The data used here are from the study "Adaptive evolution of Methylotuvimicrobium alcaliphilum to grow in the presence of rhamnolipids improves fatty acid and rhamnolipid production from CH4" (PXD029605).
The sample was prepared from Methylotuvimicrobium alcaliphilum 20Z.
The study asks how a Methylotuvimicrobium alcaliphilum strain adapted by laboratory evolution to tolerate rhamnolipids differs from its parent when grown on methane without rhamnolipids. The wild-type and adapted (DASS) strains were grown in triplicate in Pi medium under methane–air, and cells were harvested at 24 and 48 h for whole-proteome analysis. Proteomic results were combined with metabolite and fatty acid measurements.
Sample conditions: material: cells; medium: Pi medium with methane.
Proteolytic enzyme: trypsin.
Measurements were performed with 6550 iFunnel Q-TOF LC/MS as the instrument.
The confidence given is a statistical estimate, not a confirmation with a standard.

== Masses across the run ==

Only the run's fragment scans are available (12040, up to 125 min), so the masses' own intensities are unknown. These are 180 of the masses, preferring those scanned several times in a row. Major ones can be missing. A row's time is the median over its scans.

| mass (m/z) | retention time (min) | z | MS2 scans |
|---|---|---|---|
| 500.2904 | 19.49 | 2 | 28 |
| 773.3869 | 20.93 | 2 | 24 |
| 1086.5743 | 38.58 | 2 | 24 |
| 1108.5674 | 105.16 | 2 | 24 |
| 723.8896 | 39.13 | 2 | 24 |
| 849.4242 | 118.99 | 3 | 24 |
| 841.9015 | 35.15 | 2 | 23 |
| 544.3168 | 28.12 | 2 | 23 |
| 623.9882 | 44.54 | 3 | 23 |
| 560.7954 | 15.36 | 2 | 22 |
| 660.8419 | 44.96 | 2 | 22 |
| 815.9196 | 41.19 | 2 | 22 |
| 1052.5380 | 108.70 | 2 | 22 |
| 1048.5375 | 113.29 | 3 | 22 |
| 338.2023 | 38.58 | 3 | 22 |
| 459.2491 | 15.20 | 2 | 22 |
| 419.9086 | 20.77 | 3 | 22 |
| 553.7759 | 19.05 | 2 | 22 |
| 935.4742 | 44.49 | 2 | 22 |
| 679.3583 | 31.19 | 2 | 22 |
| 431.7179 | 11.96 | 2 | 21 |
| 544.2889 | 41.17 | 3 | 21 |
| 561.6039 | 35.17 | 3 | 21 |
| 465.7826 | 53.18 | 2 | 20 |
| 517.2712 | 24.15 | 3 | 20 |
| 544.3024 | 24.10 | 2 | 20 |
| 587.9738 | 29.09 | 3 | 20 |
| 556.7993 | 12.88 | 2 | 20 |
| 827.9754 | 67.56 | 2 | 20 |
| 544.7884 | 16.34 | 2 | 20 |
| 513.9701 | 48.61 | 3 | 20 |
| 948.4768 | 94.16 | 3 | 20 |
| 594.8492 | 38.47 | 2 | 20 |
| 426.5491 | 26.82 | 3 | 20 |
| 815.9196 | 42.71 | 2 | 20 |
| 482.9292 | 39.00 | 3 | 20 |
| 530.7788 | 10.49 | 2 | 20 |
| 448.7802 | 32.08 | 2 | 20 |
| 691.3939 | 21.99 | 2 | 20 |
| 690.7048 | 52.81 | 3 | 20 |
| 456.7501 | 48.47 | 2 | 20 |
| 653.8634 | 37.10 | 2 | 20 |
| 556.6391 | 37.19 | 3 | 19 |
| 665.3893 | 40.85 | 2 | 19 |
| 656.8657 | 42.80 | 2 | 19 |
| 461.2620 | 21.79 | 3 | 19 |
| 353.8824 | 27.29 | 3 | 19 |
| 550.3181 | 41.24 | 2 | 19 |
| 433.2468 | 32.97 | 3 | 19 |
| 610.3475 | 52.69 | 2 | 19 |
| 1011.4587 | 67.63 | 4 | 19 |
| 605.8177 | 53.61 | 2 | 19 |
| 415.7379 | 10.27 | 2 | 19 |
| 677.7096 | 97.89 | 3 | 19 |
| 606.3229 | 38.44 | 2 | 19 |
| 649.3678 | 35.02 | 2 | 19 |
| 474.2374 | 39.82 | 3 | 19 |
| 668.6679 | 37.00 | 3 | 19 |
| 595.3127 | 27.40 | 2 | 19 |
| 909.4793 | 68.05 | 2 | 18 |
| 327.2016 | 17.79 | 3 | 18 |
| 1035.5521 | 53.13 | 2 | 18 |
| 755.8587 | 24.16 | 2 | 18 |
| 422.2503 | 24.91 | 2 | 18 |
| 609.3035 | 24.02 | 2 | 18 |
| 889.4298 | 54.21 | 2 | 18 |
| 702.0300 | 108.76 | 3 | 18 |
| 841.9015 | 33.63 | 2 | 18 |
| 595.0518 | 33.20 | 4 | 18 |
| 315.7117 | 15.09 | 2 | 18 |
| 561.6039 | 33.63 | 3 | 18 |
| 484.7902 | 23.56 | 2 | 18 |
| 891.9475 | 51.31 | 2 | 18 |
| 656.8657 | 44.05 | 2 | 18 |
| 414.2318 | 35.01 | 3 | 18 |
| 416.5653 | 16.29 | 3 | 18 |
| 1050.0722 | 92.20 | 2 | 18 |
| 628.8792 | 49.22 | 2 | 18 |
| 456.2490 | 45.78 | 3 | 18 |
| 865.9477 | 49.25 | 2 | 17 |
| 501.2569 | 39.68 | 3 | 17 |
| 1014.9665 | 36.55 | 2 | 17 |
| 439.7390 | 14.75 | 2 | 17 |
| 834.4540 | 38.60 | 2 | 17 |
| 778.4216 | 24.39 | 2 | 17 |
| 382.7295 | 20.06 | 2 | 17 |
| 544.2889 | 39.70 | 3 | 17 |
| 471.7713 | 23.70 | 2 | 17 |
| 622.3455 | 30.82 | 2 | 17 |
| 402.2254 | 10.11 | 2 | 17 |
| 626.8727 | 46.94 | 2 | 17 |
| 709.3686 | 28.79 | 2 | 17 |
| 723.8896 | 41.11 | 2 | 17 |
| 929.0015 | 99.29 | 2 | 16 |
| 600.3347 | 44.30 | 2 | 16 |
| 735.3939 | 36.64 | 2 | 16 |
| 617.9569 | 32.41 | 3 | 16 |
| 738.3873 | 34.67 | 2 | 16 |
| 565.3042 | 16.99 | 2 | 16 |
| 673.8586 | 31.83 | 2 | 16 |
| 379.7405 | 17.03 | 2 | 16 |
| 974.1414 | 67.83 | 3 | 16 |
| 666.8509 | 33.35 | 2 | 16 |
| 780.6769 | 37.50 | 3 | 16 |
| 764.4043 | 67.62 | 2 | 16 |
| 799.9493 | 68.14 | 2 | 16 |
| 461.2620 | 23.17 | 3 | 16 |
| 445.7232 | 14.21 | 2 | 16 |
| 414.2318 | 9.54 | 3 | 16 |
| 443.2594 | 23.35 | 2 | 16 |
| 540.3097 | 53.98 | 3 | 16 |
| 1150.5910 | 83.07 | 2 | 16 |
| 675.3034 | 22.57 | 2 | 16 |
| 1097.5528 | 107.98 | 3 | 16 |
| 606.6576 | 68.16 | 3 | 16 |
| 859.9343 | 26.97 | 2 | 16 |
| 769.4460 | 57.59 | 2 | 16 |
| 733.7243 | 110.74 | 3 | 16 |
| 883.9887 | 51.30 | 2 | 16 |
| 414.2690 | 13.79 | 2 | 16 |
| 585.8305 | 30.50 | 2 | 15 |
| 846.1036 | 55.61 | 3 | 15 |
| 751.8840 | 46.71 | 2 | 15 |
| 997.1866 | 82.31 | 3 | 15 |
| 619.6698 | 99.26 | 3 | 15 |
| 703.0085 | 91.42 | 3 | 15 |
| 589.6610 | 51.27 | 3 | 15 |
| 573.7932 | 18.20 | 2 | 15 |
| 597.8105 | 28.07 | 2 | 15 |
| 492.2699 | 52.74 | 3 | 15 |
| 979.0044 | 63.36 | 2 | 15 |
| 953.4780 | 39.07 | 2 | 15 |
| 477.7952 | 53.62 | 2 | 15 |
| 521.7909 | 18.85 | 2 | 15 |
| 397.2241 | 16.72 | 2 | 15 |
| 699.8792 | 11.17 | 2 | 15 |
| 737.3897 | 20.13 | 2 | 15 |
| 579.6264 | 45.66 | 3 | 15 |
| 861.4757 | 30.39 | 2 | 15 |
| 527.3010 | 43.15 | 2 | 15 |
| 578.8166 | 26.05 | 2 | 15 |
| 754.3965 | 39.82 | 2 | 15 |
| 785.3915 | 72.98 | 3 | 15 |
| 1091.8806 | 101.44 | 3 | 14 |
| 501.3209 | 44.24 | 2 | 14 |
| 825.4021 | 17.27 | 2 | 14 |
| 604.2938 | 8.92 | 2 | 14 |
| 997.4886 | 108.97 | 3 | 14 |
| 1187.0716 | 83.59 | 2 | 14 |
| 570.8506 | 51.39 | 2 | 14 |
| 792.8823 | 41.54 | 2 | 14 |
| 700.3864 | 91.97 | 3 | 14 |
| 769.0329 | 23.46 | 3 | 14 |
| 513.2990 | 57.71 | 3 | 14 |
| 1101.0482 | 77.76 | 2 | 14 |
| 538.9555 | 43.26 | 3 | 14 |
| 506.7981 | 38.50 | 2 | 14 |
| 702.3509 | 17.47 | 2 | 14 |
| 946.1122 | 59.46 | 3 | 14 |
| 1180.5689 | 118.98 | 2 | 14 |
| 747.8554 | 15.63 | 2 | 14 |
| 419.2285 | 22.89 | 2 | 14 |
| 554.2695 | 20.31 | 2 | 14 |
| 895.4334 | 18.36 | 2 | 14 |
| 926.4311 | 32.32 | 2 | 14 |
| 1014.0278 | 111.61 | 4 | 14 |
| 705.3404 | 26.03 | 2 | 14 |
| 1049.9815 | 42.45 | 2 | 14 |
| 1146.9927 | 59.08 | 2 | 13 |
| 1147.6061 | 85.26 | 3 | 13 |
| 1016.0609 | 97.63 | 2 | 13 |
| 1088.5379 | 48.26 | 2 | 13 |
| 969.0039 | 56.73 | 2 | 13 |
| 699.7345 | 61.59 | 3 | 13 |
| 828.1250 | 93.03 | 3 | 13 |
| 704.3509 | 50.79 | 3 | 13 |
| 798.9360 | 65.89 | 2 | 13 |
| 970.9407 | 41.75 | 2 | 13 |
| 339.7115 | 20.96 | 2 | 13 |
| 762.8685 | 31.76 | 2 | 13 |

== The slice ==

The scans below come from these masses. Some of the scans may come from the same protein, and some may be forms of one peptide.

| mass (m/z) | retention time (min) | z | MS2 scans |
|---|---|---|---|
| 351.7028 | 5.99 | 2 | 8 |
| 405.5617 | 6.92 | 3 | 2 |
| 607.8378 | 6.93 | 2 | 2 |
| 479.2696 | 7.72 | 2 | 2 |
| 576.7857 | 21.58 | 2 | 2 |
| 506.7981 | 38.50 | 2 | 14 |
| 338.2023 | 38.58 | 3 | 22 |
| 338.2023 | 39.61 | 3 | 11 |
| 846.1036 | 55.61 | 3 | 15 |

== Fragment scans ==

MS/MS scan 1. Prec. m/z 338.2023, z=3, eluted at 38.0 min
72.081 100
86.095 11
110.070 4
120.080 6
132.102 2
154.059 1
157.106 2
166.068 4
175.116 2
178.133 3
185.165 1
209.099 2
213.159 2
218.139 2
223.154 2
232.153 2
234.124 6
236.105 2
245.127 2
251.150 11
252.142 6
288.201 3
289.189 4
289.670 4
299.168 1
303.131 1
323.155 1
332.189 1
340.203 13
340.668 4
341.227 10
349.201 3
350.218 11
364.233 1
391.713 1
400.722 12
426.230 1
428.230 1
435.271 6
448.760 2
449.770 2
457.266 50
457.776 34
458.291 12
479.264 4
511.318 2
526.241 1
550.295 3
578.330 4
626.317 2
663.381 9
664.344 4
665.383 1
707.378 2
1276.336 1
ID: VLHLDFLR
Certainty: 99%
Ion assignments:
mz,ion
175.116,y1 +R
288.201,y2 +L
435.271,y3 +F
218.139,y3²⁺
550.295,y4 +D
663.381,y5 +L
332.189,y5²⁺
400.722,y6²⁺ +H
457.266,y7²⁺ +L
213.159,b2 +VL
350.218,b3 +H
232.153,b4²⁺ +L
578.330,b5 +D
289.670,b5²⁺
157.106,y1-H2O
391.713,y6-H2O²⁺
707.378,b6-H2O
185.165,a2
223.154,int. LH-CO
251.150,int. LH
364.233,int. LHL
72.081,V immonium
86.095,L/I immonium
110.070,H immonium
120.080,F immonium

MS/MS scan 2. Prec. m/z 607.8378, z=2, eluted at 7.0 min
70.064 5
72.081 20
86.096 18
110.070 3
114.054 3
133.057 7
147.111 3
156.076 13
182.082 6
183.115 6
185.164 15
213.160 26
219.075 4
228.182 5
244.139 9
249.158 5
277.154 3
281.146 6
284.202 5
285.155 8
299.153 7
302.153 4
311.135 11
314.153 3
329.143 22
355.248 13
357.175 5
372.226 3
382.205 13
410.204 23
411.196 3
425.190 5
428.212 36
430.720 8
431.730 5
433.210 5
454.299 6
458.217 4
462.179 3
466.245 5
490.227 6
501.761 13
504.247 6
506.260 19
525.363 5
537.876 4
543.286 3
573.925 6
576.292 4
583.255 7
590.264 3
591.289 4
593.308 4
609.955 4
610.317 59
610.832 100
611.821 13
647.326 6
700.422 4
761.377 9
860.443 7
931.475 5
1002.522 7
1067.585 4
ID: VLAAVNAGDKEK
Certainty: 99%
Ion assignments:
mz,ion
147.111,y1 +K
576.292,y5
647.326,y6 +A
761.377,y7 +N
860.443,y8 +V
430.720,y8²⁺
931.475,y9 +A
466.245,y9²⁺
1002.522,y10 +A
501.761,y10²⁺
213.160,b2 +VL
284.202,b3 +A
454.299,b5 +AV
185.164,a2
285.155,int. AVN
72.081,V immonium
86.096,L/I immonium

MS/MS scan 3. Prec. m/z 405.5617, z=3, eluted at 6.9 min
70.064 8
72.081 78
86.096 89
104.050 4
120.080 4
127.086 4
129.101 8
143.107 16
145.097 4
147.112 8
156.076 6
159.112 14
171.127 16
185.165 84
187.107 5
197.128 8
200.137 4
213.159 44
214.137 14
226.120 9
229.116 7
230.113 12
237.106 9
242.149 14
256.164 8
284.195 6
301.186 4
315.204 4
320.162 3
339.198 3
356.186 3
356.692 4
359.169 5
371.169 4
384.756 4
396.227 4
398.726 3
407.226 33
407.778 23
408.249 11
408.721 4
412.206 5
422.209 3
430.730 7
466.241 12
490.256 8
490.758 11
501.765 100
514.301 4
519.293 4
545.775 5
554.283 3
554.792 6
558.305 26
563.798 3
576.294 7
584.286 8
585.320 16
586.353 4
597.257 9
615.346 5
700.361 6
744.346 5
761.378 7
The same neutral mass as scan 2, at another charge and at about the same time. Recurring here: scan 2's b2, b3, y1, y5, y7, y8²⁺, y9²⁺ and y10²⁺.
ID: VLAAVNAGDKEK
Certainty: 99%
Ion assignments:
mz,ion
147.112,y1 +K
576.294,y5
761.378,y7 +NA
430.730,y8²⁺ +V
466.241,y9²⁺ +A
501.765,y10²⁺ +A
558.305,y11²⁺ +L
213.159,b2 +VL
284.195,b3 +A
129.101,y1-H2O
744.346,y7-NH3
422.209,y8-NH3²⁺
185.165,a2
242.149,int. AAV
256.164,int. LAA
72.081,V immonium
86.096,L/I immonium

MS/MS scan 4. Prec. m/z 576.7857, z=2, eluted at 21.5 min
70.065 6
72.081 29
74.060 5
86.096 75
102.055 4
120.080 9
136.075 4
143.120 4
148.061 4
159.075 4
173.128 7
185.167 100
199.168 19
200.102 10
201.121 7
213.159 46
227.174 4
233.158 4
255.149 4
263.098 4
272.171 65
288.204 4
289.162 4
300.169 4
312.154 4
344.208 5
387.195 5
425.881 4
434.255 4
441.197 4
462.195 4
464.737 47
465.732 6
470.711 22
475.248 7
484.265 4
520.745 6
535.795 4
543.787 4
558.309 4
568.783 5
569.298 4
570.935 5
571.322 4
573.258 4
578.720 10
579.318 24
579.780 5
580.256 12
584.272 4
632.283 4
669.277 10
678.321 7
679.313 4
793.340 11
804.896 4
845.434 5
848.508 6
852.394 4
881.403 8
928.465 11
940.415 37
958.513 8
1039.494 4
ID: LVYDDWVSR
Certainty: 65%
Other contenders: another sequence or form - 35%
Ion assignments:
mz,ion
940.415,y7
470.711,y7²⁺
1039.494,y8 +V
213.159,b2 +LV
462.195,y7-NH3²⁺
185.167,a2
72.081,V immonium
86.096,L/I immonium
136.075,Y immonium

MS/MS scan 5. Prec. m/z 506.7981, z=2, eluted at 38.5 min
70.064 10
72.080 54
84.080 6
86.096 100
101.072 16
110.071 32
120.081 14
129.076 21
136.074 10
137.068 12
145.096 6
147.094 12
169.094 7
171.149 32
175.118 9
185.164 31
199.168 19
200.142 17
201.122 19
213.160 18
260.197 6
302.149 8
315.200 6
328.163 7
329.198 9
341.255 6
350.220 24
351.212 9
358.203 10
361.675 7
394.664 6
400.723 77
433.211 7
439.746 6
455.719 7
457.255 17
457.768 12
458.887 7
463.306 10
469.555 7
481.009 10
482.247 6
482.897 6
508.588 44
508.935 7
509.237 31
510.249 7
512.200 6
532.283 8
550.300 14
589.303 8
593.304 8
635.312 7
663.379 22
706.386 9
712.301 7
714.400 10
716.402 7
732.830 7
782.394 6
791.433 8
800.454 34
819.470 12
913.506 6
The same neutral mass as scan 1, at another charge and at about the same time. The peaks in common include scan 1's b2, b3, y1, y4, y5 and y6²⁺.
ID: VLHLDFLR
Certainty: 95%
Ion assignments:
mz,ion
175.118,y1 +R
550.300,y4 +DFL
663.379,y5 +L
800.454,y6 +H
400.723,y6²⁺
213.160,b2 +VL
350.220,b3 +H
463.306,b4 +L
532.283,y4-H2O
185.164,a2
72.080,V immonium
86.096,L/I immonium
110.071,H immonium
120.081,F immonium

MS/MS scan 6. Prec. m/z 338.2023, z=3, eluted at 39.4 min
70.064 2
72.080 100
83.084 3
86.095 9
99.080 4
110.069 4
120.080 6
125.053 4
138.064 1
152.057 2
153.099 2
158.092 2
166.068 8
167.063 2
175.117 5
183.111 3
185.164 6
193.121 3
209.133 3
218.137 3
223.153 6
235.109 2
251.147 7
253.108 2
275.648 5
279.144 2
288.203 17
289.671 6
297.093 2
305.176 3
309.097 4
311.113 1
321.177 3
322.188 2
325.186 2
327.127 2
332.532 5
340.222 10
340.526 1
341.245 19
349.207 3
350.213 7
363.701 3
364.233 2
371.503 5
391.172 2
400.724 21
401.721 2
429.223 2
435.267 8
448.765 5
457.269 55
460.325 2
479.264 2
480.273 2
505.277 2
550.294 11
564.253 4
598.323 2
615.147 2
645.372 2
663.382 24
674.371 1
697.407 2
The same precursor as scan 1. Shared peaks include scan 1's y1, y2, y3, y3²⁺, y4, y5, y6²⁺ and y7²⁺.
ID: VLHLDFLR
Certainty: 99%
Ion assignments:
mz,ion
175.117,y1 +R
288.203,y2 +L
435.267,y3 +F
218.137,y3²⁺
550.294,y4 +D
275.648,y4²⁺
663.382,y5 +L
400.724,y6²⁺ +H
457.269,y7²⁺ +L
305.176,y7³⁺
350.213,b3 +VLH
289.671,b5²⁺ +LD
158.092,y1-NH3
645.372,y5-H2O
223.153,b4-H2O²⁺
185.164,a2
332.532,precursor-NH3³⁺
251.147,int. LH
364.233,int. LHL
72.080,V immonium
86.095,L/I immonium
110.069,H immonium
120.080,F immonium

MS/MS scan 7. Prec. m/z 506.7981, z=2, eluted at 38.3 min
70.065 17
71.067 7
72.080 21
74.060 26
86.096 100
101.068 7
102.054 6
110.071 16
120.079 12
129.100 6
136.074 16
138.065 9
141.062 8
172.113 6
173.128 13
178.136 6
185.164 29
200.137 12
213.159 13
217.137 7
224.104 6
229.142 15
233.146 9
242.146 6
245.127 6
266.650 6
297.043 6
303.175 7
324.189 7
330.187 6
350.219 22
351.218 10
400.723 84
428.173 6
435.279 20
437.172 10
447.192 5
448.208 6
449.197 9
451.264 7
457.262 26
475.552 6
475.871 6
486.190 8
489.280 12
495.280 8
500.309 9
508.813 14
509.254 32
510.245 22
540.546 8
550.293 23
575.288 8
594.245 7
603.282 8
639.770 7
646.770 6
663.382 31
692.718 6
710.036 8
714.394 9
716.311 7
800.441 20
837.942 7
Same precursor as scan 5 and at about the same time. Recurring here: that scan's b2, b3, y4, y5, y6 and y6²⁺.
ID: VLHLDFLR
Certainty: 99%
Ion assignments:
mz,ion
435.279,y3 +FLR
550.293,y4 +D
663.382,y5 +L
800.441,y6 +H
400.723,y6²⁺
457.262,y7²⁺ +L
213.159,b2 +VL
350.219,b3 +H
266.650,y4-H2O²⁺
185.164,a2
72.080,V immonium
86.096,L/I immonium
110.071,H immonium
120.079,F immonium

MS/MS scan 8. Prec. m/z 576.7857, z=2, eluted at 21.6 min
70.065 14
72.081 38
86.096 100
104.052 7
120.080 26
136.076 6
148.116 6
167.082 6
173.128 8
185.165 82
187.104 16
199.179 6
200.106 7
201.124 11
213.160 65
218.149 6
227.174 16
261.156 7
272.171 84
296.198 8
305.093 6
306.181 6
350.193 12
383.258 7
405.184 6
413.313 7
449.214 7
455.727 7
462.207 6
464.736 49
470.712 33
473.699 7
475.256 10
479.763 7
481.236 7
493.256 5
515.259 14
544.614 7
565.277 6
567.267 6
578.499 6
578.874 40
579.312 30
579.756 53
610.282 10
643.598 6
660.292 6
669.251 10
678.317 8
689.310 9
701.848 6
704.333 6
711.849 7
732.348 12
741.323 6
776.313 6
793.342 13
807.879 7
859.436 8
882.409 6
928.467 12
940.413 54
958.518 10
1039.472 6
ID: LVYDDWVSR
Certainty: 75%
Other contenders: another sequence or form - 25%
Ion assignments:
mz,ion
940.413,y7
470.712,y7²⁺
1039.472,y8 +V
213.160,b2 +LV
462.207,y7-NH3²⁺
185.165,a2
72.081,V immonium
86.096,L/I immonium
136.076,Y immonium

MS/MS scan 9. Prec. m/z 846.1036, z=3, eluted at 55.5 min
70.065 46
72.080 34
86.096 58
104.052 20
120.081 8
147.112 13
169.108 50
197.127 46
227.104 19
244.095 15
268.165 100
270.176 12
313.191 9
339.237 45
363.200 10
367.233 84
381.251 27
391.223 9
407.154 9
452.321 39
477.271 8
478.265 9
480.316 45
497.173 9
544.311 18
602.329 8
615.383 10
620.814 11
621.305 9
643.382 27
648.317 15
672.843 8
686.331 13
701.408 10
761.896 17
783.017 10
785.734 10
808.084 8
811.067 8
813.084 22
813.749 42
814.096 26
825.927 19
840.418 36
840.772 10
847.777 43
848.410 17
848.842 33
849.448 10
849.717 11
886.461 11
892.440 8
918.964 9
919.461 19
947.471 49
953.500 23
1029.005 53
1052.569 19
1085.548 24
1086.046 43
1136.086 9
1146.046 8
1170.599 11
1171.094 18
ID: VPAVIYGGEAGPEMLVLDHNEVVK
Certainty: 99%
Ion assignments:
mz,ion
147.112,y1 +K
363.200,y6²⁺
840.418,y7 +D
953.500,y8 +L
1052.569,y9 +V
761.896,y13²⁺
825.927,y15²⁺ +AG
918.964,y17²⁺ +GE
947.471,y18²⁺ +G
1029.005,y19²⁺ +Y
1085.548,y20²⁺ +I
1170.599,y22²⁺ +AV
813.084,y23³⁺ +P
197.127,b2 +VP
268.165,b3 +A
367.233,b4 +V
480.316,b5 +I
643.382,b6 +Y
886.461,b9 +GGE
339.237,a4
452.321,a5
615.383,a6
227.104,int. PE
381.251,int. PAVI
407.154,int. YGGE
544.311,int. PAVIY
70.065,P immonium
72.080,V immonium
86.096,L/I immonium
104.052,M immonium
919.461,y17²⁺ M+1
1086.046,y20²⁺ M+1
1171.094,y22²⁺ M+1

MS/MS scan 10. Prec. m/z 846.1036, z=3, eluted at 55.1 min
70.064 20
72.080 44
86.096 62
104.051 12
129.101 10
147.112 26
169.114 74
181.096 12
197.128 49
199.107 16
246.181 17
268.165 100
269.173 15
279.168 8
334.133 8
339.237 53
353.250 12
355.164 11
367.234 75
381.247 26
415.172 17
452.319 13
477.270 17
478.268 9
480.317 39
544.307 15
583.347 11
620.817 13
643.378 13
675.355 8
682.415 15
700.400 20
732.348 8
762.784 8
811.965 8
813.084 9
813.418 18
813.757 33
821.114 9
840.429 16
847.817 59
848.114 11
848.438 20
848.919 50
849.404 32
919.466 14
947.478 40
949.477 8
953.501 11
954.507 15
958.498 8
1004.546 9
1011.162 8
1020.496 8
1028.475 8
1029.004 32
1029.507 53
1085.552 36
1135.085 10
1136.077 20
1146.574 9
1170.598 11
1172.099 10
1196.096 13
Same precursor as scan 9 and at about the same time. Recurring here: scan 9's y1, y7, y8, y18²⁺, y19²⁺, y20²⁺, y22²⁺ and y23³⁺.
ID: VPAVIYGGEAGPEMLVLDHNEVVK
Certainty: 90%
Ion assignments:
mz,ion
147.112,y1 +K
246.181,y2 +V
840.429,y7
953.501,y8 +L
947.478,y18²⁺
1029.004,y19²⁺ +Y
1085.552,y20²⁺ +I
1135.085,y21²⁺ +V
1170.598,y22²⁺ +A
813.084,y23³⁺ +P
197.128,b2 +VP
268.165,b3 +A
367.234,b4 +V
480.317,b5 +I
643.378,b6 +Y
700.400,b7 +G
129.101,y1-H2O
1020.496,y19-NH3²⁺
339.237,a4
381.247,int. PAVI
70.064,P immonium
72.080,V immonium
86.096,L/I immonium
104.051,M immonium
813.418,y23³⁺ M+1
813.757,y23³⁺ M+2
1029.507,y19²⁺ M+1

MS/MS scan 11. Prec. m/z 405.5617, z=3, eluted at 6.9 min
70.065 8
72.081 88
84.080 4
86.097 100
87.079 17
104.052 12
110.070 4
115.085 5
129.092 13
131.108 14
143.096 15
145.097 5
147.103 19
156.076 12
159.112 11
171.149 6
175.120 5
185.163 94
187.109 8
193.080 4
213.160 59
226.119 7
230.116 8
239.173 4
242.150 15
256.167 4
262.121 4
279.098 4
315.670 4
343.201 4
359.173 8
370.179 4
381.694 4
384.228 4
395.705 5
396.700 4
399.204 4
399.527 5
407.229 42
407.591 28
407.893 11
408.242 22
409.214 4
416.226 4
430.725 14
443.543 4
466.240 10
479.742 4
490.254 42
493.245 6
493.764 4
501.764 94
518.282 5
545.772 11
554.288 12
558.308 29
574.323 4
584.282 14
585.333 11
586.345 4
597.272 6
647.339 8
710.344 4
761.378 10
Same precursor as scan 3 and at about the same time. The peaks in common include scan 3's b2, y7, y8²⁺, y9²⁺, y10²⁺ and y11²⁺.
ID: VLAAVNAGDKEK
Certainty: 99%
Ion assignments:
mz,ion
647.339,y6
761.378,y7 +N
430.725,y8²⁺ +V
466.240,y9²⁺ +A
501.764,y10²⁺ +A
558.308,y11²⁺ +L
213.160,b2 +VL
493.245,y10-NH3²⁺
185.163,a2
242.150,int. AAV
256.167,int. LAA
72.081,V immonium
84.080,K-NH3 immonium
86.097,L/I immonium

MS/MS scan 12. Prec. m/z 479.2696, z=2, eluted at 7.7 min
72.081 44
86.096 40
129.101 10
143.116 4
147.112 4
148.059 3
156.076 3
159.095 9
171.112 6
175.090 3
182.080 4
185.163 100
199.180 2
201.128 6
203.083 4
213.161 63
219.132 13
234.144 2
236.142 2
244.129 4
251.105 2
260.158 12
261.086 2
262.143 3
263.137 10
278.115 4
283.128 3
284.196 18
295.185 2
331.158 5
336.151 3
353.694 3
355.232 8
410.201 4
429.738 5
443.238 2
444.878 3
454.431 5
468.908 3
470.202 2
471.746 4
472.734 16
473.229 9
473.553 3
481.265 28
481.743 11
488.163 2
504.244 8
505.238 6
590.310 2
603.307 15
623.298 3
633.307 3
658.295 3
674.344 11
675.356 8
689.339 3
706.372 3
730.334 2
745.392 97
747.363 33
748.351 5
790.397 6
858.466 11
Relative to scan 2, the neutral mass is about 257.14 Da lighter. Recurring here: that scan's b2, b3 and y1. Moved by the same mass: that scan's y7 to 504.244 (y5 here), y8 to 603.307 (y6 here), y9 to 674.344 (y7 here), y10 to 745.392 (y8 here).
ID: VLAAVNAGDK
Certainty: 99%
Ion assignments:
mz,ion
147.112,y1 +K
262.143,y2 +D
504.244,y5 +NAG
603.307,y6 +V
674.344,y7 +A
745.392,y8 +A
858.466,y9 +L
429.738,y9²⁺
213.161,b2 +VL
284.196,b3 +A
355.232,b4 +A
129.101,y1-H2O
244.129,y2-H2O
185.163,a2
171.112,int. AV
72.081,V immonium
86.096,L/I immonium

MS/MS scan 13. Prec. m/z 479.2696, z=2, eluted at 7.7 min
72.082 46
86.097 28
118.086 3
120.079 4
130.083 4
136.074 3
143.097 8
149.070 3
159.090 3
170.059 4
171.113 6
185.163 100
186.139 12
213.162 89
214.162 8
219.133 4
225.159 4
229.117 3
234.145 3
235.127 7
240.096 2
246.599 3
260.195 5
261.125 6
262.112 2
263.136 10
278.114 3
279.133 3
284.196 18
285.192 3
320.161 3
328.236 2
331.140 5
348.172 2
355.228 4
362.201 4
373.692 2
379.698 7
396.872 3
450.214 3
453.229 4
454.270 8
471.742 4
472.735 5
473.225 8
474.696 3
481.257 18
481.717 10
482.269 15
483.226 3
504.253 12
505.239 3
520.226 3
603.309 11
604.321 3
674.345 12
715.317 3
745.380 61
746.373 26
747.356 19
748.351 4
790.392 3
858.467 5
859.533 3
Same precursor as scan 12 and at about the same time. Shared peaks include scan 12's b2, b3, b4, y6, y7, y8 and y9.
ID: VLAAVNAGDK
Certainty: 90%
Ion assignments:
mz,ion
603.309,y6
674.345,y7 +A
745.380,y8 +A
858.467,y9 +L
213.162,b2 +VL
284.196,b3 +A
355.228,b4 +A
185.163,a2
171.113,int. AV
72.082,V immonium
86.097,L/I immonium

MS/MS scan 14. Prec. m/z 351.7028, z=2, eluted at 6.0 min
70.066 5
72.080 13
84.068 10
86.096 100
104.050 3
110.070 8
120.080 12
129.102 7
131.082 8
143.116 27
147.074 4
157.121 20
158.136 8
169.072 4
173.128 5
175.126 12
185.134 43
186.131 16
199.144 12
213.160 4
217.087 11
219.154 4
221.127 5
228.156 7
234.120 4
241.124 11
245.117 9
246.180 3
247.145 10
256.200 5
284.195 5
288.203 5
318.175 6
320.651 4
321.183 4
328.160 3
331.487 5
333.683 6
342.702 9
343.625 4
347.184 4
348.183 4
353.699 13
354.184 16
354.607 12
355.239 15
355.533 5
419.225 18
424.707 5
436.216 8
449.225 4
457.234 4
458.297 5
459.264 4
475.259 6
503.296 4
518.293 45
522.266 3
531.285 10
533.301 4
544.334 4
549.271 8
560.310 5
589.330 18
ID: unknown

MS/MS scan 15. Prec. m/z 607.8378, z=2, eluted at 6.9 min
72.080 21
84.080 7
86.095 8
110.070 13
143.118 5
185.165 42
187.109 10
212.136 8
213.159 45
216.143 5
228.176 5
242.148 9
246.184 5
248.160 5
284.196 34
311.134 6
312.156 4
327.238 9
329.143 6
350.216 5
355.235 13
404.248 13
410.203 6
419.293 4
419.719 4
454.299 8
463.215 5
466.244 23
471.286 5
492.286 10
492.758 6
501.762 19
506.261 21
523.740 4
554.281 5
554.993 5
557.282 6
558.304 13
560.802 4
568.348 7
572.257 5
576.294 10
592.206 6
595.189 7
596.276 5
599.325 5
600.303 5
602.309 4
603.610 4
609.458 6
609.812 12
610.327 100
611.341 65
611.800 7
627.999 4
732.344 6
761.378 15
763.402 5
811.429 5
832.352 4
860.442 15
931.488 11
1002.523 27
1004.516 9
The same precursor as scan 2 and at about the same time. Recurring here: that scan's b5, y5, y7, y8, y9, y9²⁺, y10 and y10²⁺.
ID: VLAAVNAGDKEK
Certainty: 99%
Ion assignments:
mz,ion
404.248,y3 +KEK
576.294,y5 +GD
761.378,y7 +NA
860.442,y8 +V
931.488,y9 +A
466.244,y9²⁺
1002.523,y10 +A
501.762,y10²⁺
558.304,y11²⁺ +L
213.159,b2 +VL
284.196,b3 +A
355.235,b4 +A
454.299,b5 +V
568.348,b6 +N
811.429,b9 +AGD
492.758,y10-H2O²⁺
185.165,a2
327.238,a4
599.325,precursor-NH3²⁺
242.148,int. AAV
72.080,V immonium
84.080,K-NH3 immonium
86.095,L/I immonium

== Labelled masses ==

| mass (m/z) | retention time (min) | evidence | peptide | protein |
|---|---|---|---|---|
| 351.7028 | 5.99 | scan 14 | not assigned | - |
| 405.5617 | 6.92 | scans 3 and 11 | VLAAVNAGDKEK | rpsT |
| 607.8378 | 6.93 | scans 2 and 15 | VLAAVNAGDKEK | rpsT |
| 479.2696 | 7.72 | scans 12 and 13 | VLAAVNAGDK | rpsT |
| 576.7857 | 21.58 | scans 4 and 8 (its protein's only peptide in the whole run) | LVYDDWVSR (uncertain) | Di-haem enzyme cytochrome c peroxidase/MauG domain (G4SX29), if the peptide is right (rests on one peptide) |
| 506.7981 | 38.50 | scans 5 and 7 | VLHLDFLR | rplY |
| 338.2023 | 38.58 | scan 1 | VLHLDFLR | rplY |
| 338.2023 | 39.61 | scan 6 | VLHLDFLR | rplY |
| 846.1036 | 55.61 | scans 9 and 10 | VPAVIYGGEAGPEMLVLDHNEVVK | rplY |

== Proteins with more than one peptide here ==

- Scans 1, 5, 6, 7, 9 and 10: 2 peptides of Large ribosomal subunit protein bL25 (rplY, G4SU82). These scans cover residues 29-52 and 89-96 of its 206 residues.
- Scans 2, 3, 11, 12, 13 and 15: 2 peptides of Small ribosomal subunit protein bS20 (rpsT, G4SWL7). These scans cover residues 35-46 of its 87 residues.